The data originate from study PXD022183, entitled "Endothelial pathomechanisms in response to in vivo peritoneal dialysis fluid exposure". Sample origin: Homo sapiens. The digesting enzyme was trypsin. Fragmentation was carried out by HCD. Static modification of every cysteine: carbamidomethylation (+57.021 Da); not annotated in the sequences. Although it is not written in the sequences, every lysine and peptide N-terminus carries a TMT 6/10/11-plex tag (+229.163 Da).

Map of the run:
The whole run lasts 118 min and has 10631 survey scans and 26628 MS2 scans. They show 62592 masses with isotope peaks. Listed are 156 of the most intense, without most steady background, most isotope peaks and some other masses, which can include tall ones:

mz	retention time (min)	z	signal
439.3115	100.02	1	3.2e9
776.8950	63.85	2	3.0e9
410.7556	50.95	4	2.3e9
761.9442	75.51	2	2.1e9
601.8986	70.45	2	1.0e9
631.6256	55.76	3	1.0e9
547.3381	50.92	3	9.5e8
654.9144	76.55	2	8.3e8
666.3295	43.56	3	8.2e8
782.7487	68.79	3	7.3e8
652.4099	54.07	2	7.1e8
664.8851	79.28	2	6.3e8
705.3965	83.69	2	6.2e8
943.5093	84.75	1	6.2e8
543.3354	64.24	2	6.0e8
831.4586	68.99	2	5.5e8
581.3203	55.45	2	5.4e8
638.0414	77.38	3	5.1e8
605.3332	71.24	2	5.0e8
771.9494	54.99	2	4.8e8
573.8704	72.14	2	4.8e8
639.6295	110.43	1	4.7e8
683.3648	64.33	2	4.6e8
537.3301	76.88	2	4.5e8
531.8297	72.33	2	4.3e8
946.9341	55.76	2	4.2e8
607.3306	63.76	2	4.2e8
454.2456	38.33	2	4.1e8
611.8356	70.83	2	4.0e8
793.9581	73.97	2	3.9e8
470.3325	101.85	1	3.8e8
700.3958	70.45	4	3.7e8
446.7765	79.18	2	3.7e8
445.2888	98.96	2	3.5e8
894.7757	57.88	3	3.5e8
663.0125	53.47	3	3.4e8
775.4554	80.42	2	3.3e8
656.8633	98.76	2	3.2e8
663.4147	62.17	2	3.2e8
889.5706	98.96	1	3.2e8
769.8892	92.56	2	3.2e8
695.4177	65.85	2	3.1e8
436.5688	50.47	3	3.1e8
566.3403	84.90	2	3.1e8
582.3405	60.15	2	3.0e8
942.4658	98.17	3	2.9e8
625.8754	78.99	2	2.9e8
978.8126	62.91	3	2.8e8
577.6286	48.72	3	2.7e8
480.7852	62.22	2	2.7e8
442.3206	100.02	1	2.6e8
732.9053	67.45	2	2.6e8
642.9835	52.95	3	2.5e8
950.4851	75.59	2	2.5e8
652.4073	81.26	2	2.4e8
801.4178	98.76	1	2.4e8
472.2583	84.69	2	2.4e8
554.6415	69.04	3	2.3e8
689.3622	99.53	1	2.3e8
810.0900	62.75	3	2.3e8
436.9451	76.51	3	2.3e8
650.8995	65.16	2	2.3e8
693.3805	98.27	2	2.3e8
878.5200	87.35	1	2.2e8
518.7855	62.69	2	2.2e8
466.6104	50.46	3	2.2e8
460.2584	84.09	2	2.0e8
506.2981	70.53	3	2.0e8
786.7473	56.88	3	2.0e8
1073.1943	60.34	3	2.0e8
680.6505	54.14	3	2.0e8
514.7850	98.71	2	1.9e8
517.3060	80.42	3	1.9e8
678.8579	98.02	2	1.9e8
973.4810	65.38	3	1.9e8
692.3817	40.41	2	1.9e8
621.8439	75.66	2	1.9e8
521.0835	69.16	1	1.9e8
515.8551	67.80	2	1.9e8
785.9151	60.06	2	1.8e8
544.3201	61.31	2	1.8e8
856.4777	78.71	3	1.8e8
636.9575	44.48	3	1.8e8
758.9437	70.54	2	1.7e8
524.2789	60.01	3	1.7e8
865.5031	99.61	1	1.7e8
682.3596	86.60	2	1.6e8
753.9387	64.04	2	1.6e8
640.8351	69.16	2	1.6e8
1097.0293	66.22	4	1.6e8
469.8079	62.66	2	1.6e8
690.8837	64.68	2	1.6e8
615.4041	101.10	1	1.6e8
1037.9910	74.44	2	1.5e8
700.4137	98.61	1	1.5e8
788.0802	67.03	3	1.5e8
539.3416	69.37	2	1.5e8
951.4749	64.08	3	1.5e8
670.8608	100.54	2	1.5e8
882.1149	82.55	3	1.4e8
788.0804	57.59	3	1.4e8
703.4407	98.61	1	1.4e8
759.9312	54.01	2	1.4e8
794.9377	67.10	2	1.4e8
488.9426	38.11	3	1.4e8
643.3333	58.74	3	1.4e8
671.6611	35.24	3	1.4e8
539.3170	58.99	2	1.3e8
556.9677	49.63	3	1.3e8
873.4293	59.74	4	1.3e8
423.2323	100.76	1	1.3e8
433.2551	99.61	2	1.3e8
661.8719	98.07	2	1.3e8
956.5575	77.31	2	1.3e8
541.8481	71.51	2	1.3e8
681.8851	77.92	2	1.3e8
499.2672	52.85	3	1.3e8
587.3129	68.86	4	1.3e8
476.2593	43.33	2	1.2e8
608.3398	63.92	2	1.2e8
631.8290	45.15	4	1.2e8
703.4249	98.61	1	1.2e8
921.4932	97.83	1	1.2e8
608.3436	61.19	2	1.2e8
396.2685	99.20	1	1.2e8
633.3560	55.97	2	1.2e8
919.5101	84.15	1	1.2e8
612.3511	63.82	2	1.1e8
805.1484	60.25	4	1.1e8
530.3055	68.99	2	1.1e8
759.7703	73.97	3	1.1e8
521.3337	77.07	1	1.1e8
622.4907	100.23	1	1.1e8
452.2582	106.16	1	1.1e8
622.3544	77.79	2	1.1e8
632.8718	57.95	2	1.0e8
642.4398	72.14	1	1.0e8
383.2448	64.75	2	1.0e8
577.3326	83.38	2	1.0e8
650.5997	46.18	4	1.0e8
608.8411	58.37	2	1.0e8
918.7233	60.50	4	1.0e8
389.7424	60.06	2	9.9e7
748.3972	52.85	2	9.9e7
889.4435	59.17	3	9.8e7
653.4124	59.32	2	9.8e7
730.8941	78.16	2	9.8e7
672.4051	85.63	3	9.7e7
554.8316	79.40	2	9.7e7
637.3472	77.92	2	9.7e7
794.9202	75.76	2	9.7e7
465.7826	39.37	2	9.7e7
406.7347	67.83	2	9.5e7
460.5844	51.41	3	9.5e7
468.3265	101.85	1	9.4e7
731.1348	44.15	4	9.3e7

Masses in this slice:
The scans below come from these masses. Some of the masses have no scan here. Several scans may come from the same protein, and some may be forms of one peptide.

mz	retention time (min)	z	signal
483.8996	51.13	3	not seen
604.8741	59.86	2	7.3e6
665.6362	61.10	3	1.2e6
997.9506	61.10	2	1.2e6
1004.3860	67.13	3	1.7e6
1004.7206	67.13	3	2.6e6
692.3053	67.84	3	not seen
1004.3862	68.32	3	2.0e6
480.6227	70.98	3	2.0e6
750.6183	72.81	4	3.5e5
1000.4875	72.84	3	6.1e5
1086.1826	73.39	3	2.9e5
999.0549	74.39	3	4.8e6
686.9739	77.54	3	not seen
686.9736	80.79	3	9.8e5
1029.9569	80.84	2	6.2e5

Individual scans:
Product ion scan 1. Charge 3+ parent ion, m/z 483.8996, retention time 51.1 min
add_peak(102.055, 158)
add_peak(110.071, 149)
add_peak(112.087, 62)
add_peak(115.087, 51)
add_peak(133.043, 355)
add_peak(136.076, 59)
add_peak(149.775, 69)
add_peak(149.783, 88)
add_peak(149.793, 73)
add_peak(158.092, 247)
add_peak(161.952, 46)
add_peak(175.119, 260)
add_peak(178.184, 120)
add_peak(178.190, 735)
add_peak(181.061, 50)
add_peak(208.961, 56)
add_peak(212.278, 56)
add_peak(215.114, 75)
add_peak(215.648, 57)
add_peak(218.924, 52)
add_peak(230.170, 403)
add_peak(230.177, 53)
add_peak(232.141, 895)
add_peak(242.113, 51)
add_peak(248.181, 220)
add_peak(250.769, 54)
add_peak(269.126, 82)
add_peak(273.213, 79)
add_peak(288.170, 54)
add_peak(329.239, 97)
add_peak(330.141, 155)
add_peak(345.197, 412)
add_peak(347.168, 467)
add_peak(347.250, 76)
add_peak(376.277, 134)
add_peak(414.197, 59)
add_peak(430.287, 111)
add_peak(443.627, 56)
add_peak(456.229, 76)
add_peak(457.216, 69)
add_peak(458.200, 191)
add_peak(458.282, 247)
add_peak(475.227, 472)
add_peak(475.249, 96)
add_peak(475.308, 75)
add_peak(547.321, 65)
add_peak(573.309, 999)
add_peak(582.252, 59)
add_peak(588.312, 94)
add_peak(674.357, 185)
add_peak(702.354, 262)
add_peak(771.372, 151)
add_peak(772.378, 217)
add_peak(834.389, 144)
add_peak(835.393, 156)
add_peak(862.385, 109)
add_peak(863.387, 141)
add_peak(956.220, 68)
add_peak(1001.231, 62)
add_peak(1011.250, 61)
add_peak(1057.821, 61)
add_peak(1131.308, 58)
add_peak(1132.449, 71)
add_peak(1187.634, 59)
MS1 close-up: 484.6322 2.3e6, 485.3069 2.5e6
Annotated peaks: 175.119 [y1 +R], 232.141 [y2 +G], 347.168 [y3 +N[+0.9840]], 475.227 [y4 +Q], 588.312 [y5 +L], 345.197 [b1 +D], 458.282 [b2 +I], 573.309 [b3 +D], 702.354 [b4 +E], 862.385 [b5 +C], 158.092 [y1-NH3], 215.114 [y2-NH3], 330.141 [y3-NH3], 457.216 [y4-H2O], 458.200 [y4-NH3], 430.287 [a2], 674.357 [a4], 834.389 [a5], 414.197 [LQN[+0.9840]G internal], 102.055 [Imm-E], 112.087 [Imm-R-NH3], 133.043 [Imm-C(cam)], 230.170 [whole tag]
Proposed sequence: DIDECLQN[+0.9840]GR (0.99)
Protein: Fibrillin-1 (FBN1, P35555)

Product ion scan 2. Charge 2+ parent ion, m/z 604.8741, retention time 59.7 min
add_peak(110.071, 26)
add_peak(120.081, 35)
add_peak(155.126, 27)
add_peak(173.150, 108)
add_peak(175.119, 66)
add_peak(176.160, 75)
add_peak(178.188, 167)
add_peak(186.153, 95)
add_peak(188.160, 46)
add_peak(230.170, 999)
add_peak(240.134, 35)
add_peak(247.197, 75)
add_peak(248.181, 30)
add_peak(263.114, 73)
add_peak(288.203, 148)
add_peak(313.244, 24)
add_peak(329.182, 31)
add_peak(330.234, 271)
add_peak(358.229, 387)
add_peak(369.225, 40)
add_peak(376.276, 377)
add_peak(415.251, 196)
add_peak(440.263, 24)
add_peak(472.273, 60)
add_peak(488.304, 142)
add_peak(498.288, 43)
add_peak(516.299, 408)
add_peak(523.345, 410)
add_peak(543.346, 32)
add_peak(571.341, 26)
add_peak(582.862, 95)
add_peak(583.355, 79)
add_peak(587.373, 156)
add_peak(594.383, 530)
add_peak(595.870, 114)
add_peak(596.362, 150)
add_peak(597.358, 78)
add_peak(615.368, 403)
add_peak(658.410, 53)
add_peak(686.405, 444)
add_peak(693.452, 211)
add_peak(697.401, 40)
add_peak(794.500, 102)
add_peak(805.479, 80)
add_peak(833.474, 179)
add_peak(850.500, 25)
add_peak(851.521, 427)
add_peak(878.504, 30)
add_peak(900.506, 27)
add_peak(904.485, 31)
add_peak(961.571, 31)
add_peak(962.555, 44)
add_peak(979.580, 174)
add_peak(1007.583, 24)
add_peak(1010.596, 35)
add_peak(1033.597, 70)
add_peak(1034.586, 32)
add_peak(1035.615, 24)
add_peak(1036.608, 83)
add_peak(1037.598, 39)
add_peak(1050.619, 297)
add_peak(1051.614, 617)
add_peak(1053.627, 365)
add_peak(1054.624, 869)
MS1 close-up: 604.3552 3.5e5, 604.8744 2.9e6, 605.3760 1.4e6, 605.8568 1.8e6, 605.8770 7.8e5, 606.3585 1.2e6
Annotated peaks: 376.276 [y1 +K], 523.345 [y2 +F], 594.383 [y3 +A], 693.452 [y4 +V], 794.500 [y5 +T], 851.521 [y6 +G], 358.229 [b1 +Q], 415.251 [b2 +G], 516.299 [b3 +T], 615.368 [b4 +V], 686.405 [b5 +A], 833.474 [b6 +F], 498.288 [b3-H2O], 597.358 [b4-H2O], 330.234 [a1], 488.304 [a3], 587.373 [a4], 658.410 [a5], 805.479 [a6], 595.870 [parent-H2O 2+], 596.362 [parent-NH3 2+], 329.182 [GTVA internal], 120.081 [Imm-F], 230.170 [whole tag]
Proposed sequence: QGTVAFK (0.99)
Protein: Fibrillin-1 (FBN1, P35555)

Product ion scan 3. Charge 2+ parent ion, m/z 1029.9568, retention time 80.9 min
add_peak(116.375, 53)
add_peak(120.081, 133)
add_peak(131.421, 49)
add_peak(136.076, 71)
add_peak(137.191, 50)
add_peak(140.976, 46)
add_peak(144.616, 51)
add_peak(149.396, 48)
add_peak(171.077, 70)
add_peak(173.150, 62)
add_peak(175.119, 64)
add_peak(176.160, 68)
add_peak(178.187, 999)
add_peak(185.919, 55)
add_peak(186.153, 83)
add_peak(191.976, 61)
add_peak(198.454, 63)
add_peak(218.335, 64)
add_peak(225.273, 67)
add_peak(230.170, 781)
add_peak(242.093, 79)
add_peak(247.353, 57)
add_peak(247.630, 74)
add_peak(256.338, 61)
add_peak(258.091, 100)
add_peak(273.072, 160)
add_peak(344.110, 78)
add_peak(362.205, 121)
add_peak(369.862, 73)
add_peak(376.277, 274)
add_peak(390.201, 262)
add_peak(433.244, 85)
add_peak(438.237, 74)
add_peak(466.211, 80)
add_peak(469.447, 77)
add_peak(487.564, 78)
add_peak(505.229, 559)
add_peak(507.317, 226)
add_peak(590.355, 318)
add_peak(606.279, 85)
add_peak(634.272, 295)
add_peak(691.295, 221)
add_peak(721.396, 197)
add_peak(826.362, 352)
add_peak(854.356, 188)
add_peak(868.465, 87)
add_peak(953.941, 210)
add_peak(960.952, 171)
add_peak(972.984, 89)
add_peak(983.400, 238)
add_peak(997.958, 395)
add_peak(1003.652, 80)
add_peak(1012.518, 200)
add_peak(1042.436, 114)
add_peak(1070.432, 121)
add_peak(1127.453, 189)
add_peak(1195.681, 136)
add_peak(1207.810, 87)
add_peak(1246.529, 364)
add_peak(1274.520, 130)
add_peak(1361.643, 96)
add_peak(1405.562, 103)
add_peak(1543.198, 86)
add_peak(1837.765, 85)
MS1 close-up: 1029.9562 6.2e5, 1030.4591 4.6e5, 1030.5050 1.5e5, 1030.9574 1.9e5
Annotated peaks: 376.277 [y1 +K], 507.317 [y2 +M], 390.201 [b1 +C], 505.229 [b2 +D], 634.272 [b3 +E], 691.295 [b4 +G], 854.356 [b5 +Y], 983.400 [b6 +E], 1070.432 [b7 +S], 1127.453 [b8 +G], 1274.520 [b9 +F], 1405.562 [b10 +M], 590.355 [y3-CH4SO], 721.396 [y4-CH4SO], 868.465 [y5-CH4SO], 1012.518 [y7-CH4SO], 1361.643 [y10-CH4SO], 826.362 [y12-H2O 2+], 362.205 [a1], 606.279 [a3], 1042.436 [a7], 1246.529 [a9], 997.958 [parent-CH4SO 2+], 120.081 [Imm-F], 136.076 [Imm-Y], 230.170 [whole tag]
Proposed sequence: CDEGYESGFMM[+15.9949]MK (0.90); alternatively CDEGYESGFM[+15.9949]MMK (0.05)
Same sequence; the site is what is uncertain.
Protein: Fibrillin-1 (FBN1, P35555)

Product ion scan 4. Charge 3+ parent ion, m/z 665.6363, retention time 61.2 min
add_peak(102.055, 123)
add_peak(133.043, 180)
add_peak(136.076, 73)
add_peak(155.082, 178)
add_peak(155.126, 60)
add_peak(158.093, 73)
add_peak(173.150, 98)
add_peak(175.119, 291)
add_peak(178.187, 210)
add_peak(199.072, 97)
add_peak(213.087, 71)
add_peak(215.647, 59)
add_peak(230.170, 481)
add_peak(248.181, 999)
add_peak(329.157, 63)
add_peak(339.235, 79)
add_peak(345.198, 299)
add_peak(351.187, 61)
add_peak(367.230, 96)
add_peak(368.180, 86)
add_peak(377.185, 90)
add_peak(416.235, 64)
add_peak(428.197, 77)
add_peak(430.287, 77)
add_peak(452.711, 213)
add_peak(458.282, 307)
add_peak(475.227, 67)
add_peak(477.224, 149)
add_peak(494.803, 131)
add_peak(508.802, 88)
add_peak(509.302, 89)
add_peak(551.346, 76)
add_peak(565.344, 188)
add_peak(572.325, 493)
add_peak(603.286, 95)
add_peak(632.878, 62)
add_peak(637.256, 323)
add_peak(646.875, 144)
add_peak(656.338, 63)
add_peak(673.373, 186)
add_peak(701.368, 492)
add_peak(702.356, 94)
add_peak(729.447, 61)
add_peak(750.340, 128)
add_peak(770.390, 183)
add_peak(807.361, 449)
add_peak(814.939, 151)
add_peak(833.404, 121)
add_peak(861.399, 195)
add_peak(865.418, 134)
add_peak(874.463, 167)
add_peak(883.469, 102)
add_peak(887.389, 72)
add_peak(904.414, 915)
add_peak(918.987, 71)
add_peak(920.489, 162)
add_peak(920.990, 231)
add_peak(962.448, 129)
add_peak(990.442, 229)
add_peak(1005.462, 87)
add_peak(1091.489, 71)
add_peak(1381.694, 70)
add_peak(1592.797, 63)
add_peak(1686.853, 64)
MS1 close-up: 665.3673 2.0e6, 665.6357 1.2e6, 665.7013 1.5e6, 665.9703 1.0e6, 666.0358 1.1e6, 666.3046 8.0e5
Annotated peaks: 175.119 [y1 +R], 477.224 [y4 +MNG], 637.256 [y5 +C], 750.340 [y6 +I], 807.361 [y7 +G], 904.414 [y8 +P], 452.711 [y8 2+], 1005.462 [y9 +T], 345.198 [b1 +D], 458.282 [b2 +I], 572.325 [b3 +N], 701.368 [b4 +E], 861.399 [b5 +C], 990.442 [b6 +E], 1091.489 [b7 +T], 158.093 [y1-NH3], 329.157 [y3-NH3], 887.389 [y8-NH3], 430.287 [a2], 673.373 [a4], 833.404 [a5], 962.448 [a6], 155.082 [PG internal], 428.197 [PGIC internal], 102.055 [Imm-E], 133.043 [Imm-C(cam)], 230.170 [whole tag]
Proposed sequence: DINECETPGICMNGR (0.99)
Protein: Fibrillin-1 (FBN1, P35555)

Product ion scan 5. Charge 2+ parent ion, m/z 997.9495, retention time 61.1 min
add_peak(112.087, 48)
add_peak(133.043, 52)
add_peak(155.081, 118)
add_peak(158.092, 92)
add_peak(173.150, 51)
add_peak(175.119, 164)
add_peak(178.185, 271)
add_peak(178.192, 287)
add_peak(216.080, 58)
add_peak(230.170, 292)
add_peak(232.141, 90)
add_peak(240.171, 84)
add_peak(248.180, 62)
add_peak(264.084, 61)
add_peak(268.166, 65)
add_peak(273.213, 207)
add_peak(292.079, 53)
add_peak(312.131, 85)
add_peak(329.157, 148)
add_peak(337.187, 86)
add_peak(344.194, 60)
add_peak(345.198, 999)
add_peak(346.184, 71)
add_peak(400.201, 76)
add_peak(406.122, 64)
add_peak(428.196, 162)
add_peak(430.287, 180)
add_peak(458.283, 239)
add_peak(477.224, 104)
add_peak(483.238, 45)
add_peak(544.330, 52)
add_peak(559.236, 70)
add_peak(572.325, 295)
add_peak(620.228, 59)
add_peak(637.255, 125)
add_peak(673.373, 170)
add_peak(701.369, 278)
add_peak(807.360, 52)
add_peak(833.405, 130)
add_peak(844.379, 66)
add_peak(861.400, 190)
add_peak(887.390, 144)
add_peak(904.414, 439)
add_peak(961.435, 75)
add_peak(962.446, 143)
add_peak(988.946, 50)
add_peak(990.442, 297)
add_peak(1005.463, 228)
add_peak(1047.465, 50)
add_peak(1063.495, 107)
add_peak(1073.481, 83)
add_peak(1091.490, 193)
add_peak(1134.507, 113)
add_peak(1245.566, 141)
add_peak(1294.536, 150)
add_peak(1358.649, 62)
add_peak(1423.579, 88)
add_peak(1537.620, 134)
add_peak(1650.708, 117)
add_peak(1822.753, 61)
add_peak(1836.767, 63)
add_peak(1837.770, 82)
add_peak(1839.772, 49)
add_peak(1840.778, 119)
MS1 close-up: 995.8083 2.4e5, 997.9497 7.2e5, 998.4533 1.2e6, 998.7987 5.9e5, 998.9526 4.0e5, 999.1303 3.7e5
The same neutral mass as scan 4, at another charge and at about the same time. Recurring here: that scan's b6, b7, y1, y4, y5, y7, y8 and y9.
Annotated peaks: 175.119 [y1 +R], 232.141 [y2 +G], 346.184 [y3 +N], 477.224 [y4 +M], 637.255 [y5 +C], 807.360 [y7 +GI], 904.414 [y8 +P], 1005.463 [y9 +T], 1134.507 [y10 +E], 1294.536 [y11 +C], 1423.579 [y12 +E], 1537.620 [y13 +N], 1650.708 [y14 +I], 345.198 [b1 +D], 458.283 [b2 +I], 572.325 [b3 +N], 701.369 [b4 +E], 861.400 [b5 +C], 990.442 [b6 +E], 1091.490 [b7 +T], 1245.566 [b9 +PG], 1358.649 [b10 +I], 158.092 [y1-NH3], 329.157 [y3-NH3], 620.228 [y5-NH3], 887.390 [y8-NH3], 844.379 [b5-NH3], 1073.481 [b7-H2O], 430.287 [a2], 544.330 [a3], 673.373 [a4], 833.405 [a5], 962.446 [a6], 1063.495 [a7], 988.946 [parent-H2O 2+], 155.081 [PG internal], 264.084 [CM-CO internal], 268.166 [PGI internal], 292.079 [CM internal], 406.122 [CMN internal], 428.196 [PGIC internal], 559.236 [PGICM internal], 112.087 [Imm-R-NH3], 133.043 [Imm-C(cam)], 230.170 [whole tag]
Proposed sequence: DINECETPGICMNGR (0.99)
Protein: Fibrillin-1 (FBN1, P35555)

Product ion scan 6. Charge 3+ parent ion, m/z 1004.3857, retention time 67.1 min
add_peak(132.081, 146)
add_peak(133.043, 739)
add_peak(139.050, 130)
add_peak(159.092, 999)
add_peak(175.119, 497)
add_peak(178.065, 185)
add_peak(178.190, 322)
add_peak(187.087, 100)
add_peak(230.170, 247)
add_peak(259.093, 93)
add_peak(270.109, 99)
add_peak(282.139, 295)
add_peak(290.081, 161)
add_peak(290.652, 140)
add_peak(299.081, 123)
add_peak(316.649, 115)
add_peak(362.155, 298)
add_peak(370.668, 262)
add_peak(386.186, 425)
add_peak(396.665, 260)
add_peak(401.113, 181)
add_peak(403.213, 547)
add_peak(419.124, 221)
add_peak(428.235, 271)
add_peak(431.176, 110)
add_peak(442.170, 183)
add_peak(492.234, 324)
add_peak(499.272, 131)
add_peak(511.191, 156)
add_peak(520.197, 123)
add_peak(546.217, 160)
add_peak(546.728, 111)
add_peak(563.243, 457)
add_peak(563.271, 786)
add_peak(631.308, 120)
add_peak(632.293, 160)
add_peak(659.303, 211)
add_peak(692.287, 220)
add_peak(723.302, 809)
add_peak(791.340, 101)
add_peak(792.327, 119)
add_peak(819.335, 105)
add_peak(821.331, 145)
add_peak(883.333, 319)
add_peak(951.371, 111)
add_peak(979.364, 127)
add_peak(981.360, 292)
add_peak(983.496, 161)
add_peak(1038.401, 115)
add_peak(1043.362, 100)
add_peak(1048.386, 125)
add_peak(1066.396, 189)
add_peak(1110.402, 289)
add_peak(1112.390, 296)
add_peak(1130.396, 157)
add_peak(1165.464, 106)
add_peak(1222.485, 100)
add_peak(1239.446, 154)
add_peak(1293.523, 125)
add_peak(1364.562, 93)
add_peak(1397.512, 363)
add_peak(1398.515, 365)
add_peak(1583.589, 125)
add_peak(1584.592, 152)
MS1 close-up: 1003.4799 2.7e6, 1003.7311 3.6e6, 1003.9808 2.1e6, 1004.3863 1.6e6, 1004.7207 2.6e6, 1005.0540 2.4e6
Annotated peaks: 175.119 [y1 +R], 403.213 [y3 +PM], 563.243 [y4 +C], 692.287 [y5 +E], 821.331 [y6 +E], 981.360 [y7 +C], 1110.402 [y8 +E], 1239.446 [y9 +E], 1397.512 [y11 +GT], 1583.589 [y12 +W], 492.234 [b2 +M[+15.9949]D], 563.271 [b3 +A], 723.302 [b4 +C], 883.333 [b5 +C], 1043.362 [b6 +C], 1130.396 [b7 +S], 386.186 [y3-NH3], 546.217 [y4-NH3], 428.235 [b2-CH4SO], 499.272 [b3-CH4SO], 659.303 [b4-CH4SO], 819.335 [b5-CH4SO], 979.364 [b6-CH4SO], 1066.396 [b7-CH4SO], 1112.390 [b7-H2O], 1165.464 [b8-CH4SO], 1222.485 [b9-CH4SO], 1293.523 [b10-CH4SO], 1364.562 [b11-CH4SO], 259.093 [EE internal], 290.081 [EC internal], 401.113 [EEC-H2O internal], 419.124 [EEC internal], 133.043 [Imm-C(cam)], 159.092 [Imm-W], 230.170 [whole tag], 1398.515 [y11 isotope], 1584.592 [y12 isotope]
Proposed sequence: M[+15.9949]DACCCSVGAAWGTEECEECPMR (0.99)
Protein: Fibrillin-1 (FBN1, P35555)

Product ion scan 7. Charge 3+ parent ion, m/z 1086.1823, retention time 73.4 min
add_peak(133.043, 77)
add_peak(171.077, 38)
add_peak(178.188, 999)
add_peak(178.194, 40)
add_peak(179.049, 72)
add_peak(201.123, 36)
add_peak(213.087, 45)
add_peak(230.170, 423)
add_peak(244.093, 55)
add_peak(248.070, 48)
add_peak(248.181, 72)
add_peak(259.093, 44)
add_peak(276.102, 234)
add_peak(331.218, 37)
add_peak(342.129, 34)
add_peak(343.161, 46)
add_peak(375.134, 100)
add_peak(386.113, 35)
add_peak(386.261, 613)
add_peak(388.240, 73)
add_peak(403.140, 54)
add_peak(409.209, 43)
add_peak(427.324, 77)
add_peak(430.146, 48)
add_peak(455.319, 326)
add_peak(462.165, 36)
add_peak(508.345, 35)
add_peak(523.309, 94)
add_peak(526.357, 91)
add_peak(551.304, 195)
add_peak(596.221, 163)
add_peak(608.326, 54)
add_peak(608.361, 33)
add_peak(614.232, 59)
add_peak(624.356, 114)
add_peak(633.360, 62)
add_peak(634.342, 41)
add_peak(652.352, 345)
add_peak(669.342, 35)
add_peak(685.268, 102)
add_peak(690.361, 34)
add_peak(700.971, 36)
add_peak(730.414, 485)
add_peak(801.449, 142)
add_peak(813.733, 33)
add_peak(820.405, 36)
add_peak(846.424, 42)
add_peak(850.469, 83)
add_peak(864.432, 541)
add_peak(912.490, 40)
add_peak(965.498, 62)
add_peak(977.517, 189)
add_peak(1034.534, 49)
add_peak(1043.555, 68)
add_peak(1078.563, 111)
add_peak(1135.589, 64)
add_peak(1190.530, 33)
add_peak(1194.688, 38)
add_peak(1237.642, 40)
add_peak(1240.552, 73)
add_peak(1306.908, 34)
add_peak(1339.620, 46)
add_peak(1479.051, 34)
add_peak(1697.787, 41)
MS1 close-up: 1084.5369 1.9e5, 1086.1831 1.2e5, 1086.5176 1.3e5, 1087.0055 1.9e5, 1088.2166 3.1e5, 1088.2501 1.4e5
Annotated peaks: 179.049 [y1 +C], 276.102 [y2 +P], 633.360 [y3 +K], 730.414 [y4 +P], 801.449 [y5 +A], 1043.555 [y7 +NQ], 331.218 [b1 +T], 388.240 [b2 +G], 551.304 [b3 +Y], 652.352 [b4 +T], 864.432 [b6 +PD], 977.517 [b7 +I], 1078.563 [b8 +T], 1135.589 [b9 +G], 1697.787 [b14], 912.490 [y6-NH3], 634.342 [b4-H2O], 846.424 [b6-H2O], 523.309 [a3], 624.356 [a4], 343.161 [DLN internal], 375.134 [CVD internal], 403.140 [CNQ internal], 462.165 [SCVD internal], 526.357 [APK internal], 133.043 [Imm-C(cam)], 230.170 [whole tag]
Proposed sequence: TGYTPDITGTSCVDLNECNQAPKPC (0.99)
Protein: Fibrillin-1 (FBN1, P35555)

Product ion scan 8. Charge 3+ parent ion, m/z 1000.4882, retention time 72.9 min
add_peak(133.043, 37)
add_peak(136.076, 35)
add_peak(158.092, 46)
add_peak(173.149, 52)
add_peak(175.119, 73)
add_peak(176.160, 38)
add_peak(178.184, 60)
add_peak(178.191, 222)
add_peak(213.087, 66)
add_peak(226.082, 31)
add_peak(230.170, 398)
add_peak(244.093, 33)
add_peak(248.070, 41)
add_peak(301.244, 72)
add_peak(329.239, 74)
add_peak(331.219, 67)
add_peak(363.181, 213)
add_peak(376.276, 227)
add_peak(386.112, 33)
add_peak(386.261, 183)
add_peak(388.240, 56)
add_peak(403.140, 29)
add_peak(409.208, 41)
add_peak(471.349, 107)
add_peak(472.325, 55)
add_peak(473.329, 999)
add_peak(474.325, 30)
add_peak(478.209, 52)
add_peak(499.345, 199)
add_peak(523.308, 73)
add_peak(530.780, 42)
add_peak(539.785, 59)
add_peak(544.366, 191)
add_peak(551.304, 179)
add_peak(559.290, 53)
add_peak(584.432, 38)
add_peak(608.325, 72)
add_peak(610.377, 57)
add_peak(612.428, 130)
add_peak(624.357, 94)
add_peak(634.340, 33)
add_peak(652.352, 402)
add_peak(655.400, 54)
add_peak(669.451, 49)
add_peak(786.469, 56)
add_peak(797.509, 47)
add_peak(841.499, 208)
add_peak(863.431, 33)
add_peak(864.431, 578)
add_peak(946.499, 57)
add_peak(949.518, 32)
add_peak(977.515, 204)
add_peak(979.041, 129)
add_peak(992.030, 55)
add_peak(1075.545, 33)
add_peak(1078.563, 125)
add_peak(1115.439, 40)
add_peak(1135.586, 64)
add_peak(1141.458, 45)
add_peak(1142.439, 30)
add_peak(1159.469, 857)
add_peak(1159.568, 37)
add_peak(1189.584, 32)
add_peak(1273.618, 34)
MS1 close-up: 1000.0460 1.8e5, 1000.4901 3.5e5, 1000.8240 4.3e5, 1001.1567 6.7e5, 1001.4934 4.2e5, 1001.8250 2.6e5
Against scan 7, the neutral mass is about 257.08 Da lighter. Recurring here: scan 7's b1, b2, b3, b4, b6, b7, b8 and b9. Shifted by that mass: scan 7's y3 to 376.276 (y1 here), y4 to 473.329 (y2 here), y5 to 544.366 (y3 here), y7 to 786.469 (y5 here).
Annotated peaks: 376.276 [y1 +K], 473.329 [y2 +P], 544.366 [y3 +A], 786.469 [y5 +NQ], 946.499 [y6 +C], 1075.545 [y7 +E], 1189.584 [y8 +N], 331.219 [b1 +T], 388.240 [b2 +G], 551.304 [b3 +Y], 652.352 [b4 +T], 864.431 [b6 +PD], 977.515 [b7 +I], 1078.563 [b8 +T], 1135.586 [b9 +G], 655.400 [y4-NH3], 634.340 [b4-H2O], 523.308 [a3], 624.357 [a4], 949.518 [a7], 213.087 [PD internal], 226.082 [NE-H2O internal], 244.093 [NE internal], 248.070 [SC internal], 403.140 [CNQ internal], 133.043 [Imm-C(cam)], 136.076 [Imm-Y], 230.170 [whole tag]
Proposed sequence: TGYTPDITGTSCVDLNECNQAPK (0.99)
Protein: Fibrillin-1 (FBN1, P35555)

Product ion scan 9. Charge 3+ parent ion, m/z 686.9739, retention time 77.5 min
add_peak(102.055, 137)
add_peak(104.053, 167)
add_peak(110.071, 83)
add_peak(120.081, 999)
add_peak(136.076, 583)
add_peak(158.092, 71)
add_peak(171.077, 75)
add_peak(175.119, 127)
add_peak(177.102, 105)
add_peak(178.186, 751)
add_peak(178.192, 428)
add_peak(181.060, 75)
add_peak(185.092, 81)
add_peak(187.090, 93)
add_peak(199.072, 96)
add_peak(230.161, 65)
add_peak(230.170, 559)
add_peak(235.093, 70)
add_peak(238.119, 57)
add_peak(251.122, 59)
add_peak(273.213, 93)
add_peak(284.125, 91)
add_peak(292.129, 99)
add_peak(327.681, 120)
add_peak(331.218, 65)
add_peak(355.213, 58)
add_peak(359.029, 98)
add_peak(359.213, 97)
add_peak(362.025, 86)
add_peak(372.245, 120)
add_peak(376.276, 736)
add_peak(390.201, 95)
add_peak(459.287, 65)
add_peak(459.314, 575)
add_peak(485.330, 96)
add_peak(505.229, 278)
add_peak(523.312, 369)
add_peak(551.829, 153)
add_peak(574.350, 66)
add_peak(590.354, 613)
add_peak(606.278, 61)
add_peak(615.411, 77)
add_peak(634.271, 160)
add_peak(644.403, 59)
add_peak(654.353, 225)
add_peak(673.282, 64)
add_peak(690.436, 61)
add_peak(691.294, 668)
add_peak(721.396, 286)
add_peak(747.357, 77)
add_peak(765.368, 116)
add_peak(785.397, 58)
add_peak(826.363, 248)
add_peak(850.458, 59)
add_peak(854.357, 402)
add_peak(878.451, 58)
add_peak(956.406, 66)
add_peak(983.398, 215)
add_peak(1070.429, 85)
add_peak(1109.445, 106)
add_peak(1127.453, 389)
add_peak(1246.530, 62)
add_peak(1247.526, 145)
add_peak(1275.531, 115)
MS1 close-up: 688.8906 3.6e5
The same neutral mass as scan 3, at another charge, but 3 min earlier. A modification may sit on another residue here, which would move the fragments between the two sites. Recurring here: that scan's b2, b3, b4, b5, b6, b7, b8 and y1.
Annotated peaks: 376.276 [y1 +K], 523.312 [y2 +M[+15.9949]], 654.353 [y3 +M], 327.681 [y3 2+], 785.397 [y4 +M], 390.201 [b1 +C], 505.229 [b2 +D], 634.271 [b3 +E], 691.294 [b4 +G], 854.357 [b5 +Y], 983.398 [b6 +E], 1070.429 [b7 +S], 1127.453 [b8 +G], 459.314 [y2-CH4SO], 590.354 [y3-CH4SO], 721.396 [y4-CH4SO], 826.363 [y12-H2O 2+], 673.282 [b4-H2O], 1109.445 [b8-H2O], 606.278 [a3], 292.129 [SGF internal], 102.055 [Imm-E], 104.053 [Imm-M], 120.081 [Imm-F], 136.076 [Imm-Y], 230.170 [whole tag]
Proposed sequence: CDEGYESGFMMM[+15.9949]K (0.98)
Protein: Fibrillin-1 (FBN1, P35555)

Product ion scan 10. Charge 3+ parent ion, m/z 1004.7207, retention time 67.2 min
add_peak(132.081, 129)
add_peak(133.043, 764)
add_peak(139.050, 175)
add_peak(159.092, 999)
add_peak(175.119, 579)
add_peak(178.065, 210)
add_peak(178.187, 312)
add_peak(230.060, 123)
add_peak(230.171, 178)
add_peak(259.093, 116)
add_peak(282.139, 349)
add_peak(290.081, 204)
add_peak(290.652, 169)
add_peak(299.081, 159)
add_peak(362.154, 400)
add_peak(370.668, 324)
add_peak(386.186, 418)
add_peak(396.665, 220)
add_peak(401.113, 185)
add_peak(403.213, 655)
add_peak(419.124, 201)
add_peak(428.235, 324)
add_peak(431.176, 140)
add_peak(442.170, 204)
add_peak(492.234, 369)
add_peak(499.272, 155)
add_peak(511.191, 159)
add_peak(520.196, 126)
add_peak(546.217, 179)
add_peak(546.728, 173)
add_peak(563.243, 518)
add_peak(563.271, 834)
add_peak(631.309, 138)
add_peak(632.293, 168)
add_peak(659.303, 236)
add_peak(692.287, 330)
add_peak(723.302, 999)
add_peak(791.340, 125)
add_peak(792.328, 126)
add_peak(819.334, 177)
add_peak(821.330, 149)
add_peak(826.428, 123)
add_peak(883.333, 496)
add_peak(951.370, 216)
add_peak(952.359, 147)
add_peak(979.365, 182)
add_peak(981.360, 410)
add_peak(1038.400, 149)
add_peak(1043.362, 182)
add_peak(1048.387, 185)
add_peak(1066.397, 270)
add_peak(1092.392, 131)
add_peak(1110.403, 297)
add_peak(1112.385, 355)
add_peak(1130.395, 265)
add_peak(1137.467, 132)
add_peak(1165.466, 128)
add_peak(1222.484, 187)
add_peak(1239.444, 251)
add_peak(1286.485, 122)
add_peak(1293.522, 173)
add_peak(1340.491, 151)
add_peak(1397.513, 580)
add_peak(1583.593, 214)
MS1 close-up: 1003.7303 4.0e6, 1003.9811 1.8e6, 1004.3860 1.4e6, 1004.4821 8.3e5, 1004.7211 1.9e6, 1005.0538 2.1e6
Annotated peaks: 175.119 [y1 +R], 403.213 [y3 +PM], 563.243 [y4 +C], 692.287 [y5 +E], 821.330 [y6 +E], 981.360 [y7 +C], 1110.403 [y8 +E], 1239.444 [y9 +E], 1340.491 [y10 +T], 1397.513 [y11 +G], 1583.593 [y12 +W], 492.234 [b2 +M[+15.9949]D], 563.271 [b3 +A], 723.302 [b4 +C], 883.333 [b5 +C], 1043.362 [b6 +C], 1130.395 [b7 +S], 1286.485 [b9 +VG], 386.186 [y3-NH3], 546.217 [y4-NH3], 1092.392 [y8-H2O], 428.235 [b2-CH4SO], 499.272 [b3-CH4SO], 659.303 [b4-CH4SO], 819.334 [b5-CH4SO], 979.365 [b6-CH4SO], 1066.397 [b7-CH4SO], 1112.385 [b7-H2O], 1165.466 [b8-CH4SO], 1222.484 [b9-CH4SO], 1293.522 [b10-CH4SO], 259.093 [EE internal], 290.081 [EC internal], 401.113 [EEC-H2O internal], 419.124 [EEC internal], 133.043 [Imm-C(cam)], 159.092 [Imm-W], 230.171 [whole tag]
Proposed sequence: M[+15.9949]DACCCSVGAAWGTEECEECPMR selected as M+1 (0.99)
Protein: Fibrillin-1 (FBN1, P35555)

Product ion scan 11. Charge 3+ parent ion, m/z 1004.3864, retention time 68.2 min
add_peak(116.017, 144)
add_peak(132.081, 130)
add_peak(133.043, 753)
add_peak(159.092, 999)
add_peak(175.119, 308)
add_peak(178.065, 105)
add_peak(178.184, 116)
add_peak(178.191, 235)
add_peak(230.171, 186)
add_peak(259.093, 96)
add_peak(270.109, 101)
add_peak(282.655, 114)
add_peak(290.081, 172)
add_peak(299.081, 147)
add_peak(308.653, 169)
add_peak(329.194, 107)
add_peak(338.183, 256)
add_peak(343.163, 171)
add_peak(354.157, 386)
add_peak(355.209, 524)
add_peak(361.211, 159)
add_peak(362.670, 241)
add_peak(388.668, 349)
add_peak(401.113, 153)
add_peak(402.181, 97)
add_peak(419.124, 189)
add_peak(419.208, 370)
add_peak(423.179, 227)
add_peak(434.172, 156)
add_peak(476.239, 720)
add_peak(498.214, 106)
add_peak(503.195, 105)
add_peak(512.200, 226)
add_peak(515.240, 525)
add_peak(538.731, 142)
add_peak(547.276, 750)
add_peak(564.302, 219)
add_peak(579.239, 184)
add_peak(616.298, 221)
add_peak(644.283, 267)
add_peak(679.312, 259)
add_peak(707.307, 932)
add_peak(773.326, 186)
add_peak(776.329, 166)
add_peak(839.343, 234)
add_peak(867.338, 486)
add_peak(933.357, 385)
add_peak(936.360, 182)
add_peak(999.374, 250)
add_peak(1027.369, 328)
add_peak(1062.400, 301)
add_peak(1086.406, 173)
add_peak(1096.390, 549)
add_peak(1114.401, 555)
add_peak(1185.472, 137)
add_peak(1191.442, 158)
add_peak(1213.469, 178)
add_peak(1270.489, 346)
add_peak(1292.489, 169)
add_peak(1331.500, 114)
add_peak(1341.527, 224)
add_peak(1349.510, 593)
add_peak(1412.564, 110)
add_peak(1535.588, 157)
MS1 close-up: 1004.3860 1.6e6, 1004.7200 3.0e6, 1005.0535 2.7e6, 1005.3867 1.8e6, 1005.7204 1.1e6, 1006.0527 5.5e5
Annotated peaks: 175.119 [y1 +R], 419.208 [y3 +PM[+15.9949]], 579.239 [y4 +C], 361.211 [b1 +M], 476.239 [b2 +D], 547.276 [b3 +A], 707.307 [b4 +C], 867.338 [b5 +C], 1027.369 [b6 +C], 1114.401 [b7 +S], 1213.469 [b8 +V], 1270.489 [b9 +G], 1341.527 [b10 +A], 1412.564 [b11 +A], 355.209 [y3-CH4SO], 402.181 [y3-NH3], 515.240 [y4-CH4SO], 644.283 [y5-CH4SO], 773.326 [y6-CH4SO], 933.357 [y7-CH4SO], 1062.400 [y8-CH4SO], 1191.442 [y9-CH4SO], 1292.489 [y10-CH4SO], 1349.510 [y11-CH4SO], 1535.588 [y12-CH4SO], 1096.390 [b7-H2O], 679.312 [a4], 839.343 [a5], 999.374 [a6], 1086.406 [a7], 1185.472 [a8], 259.093 [EE internal], 290.081 [EC internal], 401.113 [EEC-H2O internal], 419.124 [EEC internal], 133.043 [Imm-C(cam)], 159.092 [Imm-W], 230.171 [whole tag]
Proposed sequence: MDACCCSVGAAWGTEECEECPM[+15.9949]R (0.99)
Protein: Fibrillin-1 (FBN1, P35555)

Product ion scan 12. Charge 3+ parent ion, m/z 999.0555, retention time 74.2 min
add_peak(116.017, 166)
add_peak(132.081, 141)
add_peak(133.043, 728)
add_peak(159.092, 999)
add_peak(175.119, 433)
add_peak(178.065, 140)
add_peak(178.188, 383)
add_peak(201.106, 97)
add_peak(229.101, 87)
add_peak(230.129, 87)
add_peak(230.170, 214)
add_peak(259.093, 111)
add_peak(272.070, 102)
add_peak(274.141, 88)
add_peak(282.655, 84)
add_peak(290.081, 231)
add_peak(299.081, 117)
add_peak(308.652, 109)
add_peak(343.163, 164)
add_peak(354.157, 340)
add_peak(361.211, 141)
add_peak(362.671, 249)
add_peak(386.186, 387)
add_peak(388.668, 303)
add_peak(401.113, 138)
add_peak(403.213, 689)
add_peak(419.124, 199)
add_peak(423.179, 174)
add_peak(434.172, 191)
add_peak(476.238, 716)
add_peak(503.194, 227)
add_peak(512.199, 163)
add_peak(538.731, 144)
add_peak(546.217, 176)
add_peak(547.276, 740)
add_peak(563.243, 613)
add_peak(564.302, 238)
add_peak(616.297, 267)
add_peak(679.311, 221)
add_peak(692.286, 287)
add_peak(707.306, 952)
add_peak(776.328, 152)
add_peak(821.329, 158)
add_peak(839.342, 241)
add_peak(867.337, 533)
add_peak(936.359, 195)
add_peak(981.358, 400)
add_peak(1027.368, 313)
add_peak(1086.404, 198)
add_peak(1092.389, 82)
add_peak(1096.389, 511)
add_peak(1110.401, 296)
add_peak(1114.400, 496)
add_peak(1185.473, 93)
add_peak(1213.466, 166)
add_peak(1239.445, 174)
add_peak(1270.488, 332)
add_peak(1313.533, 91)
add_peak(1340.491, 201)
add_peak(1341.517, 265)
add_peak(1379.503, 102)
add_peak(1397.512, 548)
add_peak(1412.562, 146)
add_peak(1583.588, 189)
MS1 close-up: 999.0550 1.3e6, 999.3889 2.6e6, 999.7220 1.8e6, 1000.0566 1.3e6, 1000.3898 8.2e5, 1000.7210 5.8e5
Relative to scan 6, this peptide measures about 15.99 Da lighter. Recurring here: scan 6's y4, y5, y6, y7, y8, y9, y11 and y12. Shifted by that mass: that scan's b2 to 476.238, b3 to 547.276, b4 to 707.306, b5 to 867.337, b6 to 1027.368.
Annotated peaks: 175.119 [y1 +R], 403.213 [y3 +PM], 563.243 [y4 +C], 692.286 [y5 +E], 821.329 [y6 +E], 981.358 [y7 +C], 1110.401 [y8 +E], 1239.445 [y9 +E], 1340.491 [y10 +T], 1397.512 [y11 +G], 1583.588 [y12 +W], 361.211 [b1 +M], 476.238 [b2 +D], 547.276 [b3 +A], 707.306 [b4 +C], 867.337 [b5 +C], 1027.368 [b6 +C], 1114.400 [b7 +S], 1213.466 [b8 +V], 1270.488 [b9 +G], 1341.517 [b10 +A], 1412.562 [b11 +A], 386.186 [y3-NH3], 546.217 [y4-NH3], 1092.389 [y8-H2O], 1379.503 [y11-H2O], 1096.389 [b7-H2O], 679.311 [a4], 839.342 [a5], 1086.404 [a7], 1185.473 [a8], 1313.533 [a10], 201.106 [PM-CO internal], 229.101 [PM internal], 259.093 [EE internal], 272.070 [EC-H2O internal], 290.081 [EC internal], 401.113 [EEC-H2O internal], 419.124 [EEC internal], 133.043 [Imm-C(cam)], 159.092 [Imm-W], 230.170 [whole tag]
Proposed sequence: MDACCCSVGAAWGTEECEECPMR (0.99)
Protein: Fibrillin-1 (FBN1, P35555)

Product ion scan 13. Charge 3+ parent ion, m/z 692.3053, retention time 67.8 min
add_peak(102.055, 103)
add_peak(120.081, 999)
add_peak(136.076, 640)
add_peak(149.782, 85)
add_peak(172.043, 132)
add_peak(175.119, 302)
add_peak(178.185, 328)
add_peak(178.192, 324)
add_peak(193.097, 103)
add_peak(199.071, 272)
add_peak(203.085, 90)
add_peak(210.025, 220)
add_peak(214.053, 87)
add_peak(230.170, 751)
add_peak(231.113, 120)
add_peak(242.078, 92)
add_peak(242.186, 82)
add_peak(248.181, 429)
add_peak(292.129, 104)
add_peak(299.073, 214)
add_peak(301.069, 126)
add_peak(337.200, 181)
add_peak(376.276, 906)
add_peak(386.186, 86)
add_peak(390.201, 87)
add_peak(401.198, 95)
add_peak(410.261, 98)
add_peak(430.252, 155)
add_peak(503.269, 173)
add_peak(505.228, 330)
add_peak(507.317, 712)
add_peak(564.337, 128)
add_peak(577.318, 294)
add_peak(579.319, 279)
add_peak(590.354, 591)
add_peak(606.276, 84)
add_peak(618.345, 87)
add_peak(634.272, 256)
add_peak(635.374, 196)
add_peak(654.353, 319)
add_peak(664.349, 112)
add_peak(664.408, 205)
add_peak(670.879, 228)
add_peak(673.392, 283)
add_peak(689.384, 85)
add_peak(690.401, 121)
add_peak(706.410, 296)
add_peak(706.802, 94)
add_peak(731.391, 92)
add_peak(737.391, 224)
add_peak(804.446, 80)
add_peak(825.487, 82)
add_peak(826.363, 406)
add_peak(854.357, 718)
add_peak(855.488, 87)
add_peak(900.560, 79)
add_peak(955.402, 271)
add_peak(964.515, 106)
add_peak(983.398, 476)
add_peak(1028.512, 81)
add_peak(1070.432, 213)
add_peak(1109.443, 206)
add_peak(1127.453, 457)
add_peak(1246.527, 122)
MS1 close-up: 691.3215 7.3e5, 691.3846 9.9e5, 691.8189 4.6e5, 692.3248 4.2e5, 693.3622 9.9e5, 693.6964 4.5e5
Compared with scan 9, this peptide measures about 15.99 Da heavier. Shared peaks include scan 9's b2, b3, b5, b6, b7, b8, y1 and y3.
Annotated peaks: 376.276 [y1 +K], 507.317 [y2 +M], 654.353 [y3 +M[+15.9949]], 401.198 [y4 2+ +M[+15.9949]], 390.201 [b1 +C], 505.228 [b2 +D], 634.272 [b3 +E], 854.357 [b5 +GY], 983.398 [b6 +E], 1070.432 [b7 +S], 1127.453 [b8 +G], 590.354 [y3-CH4SO], 737.391 [y4-CH4SO], 1028.512 [y7-CH4SO], 1109.443 [b8-H2O], 606.276 [a3], 826.363 [a5], 955.402 [a6], 292.129 [SGF internal], 102.055 [Imm-E], 120.081 [Imm-F], 136.076 [Imm-Y], 230.170 [whole tag]
Proposed sequence: CDEGYESGFM[+15.9949]M[+15.9949]MK (0.98)
Protein: Fibrillin-1 (FBN1, P35555)

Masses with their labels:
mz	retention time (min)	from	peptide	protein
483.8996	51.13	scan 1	DIDECLQN[+0.9840]GR	FBN1
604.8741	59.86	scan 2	QGTVAFK	FBN1
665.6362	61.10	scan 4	DINECETPGICMNGR	FBN1
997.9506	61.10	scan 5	DINECETPGICMNGR	FBN1
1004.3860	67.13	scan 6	M[+15.9949]DACCCSVGAAWGTEECEECPMR	FBN1
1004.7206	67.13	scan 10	M[+15.9949]DACCCSVGAAWGTEECEECPMR selected as M+1	FBN1
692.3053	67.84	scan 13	CDEGYESGFM[+15.9949]M[+15.9949]MK	FBN1
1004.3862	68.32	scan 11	MDACCCSVGAAWGTEECEECPM[+15.9949]R	FBN1
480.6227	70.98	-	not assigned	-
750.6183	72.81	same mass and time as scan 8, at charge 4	TGYTPDITGTSCVDLNECNQAPK	FBN1
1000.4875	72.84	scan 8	TGYTPDITGTSCVDLNECNQAPK	FBN1
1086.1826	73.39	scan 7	TGYTPDITGTSCVDLNECNQAPKPC	FBN1
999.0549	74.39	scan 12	MDACCCSVGAAWGTEECEECPMR	FBN1
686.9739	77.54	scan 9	CDEGYESGFMMM[+15.9949]K	FBN1
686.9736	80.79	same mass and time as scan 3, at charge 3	CDEGYESGFMM[+15.9949]MK (site uncertain)	FBN1
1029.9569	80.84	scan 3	CDEGYESGFMM[+15.9949]MK (site uncertain)	FBN1

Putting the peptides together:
- Scans 1, 2, 3, 4, 5, 6, 7, 8, 9, 10, 11, 12 and 13: 7 peptides of Fibrillin-1 (FBN1, P35555). These scans cover residues 530-539, 613-627, 977-999, 1097-1109, 2381-2387 and 2431-2455 of its 2871 residues.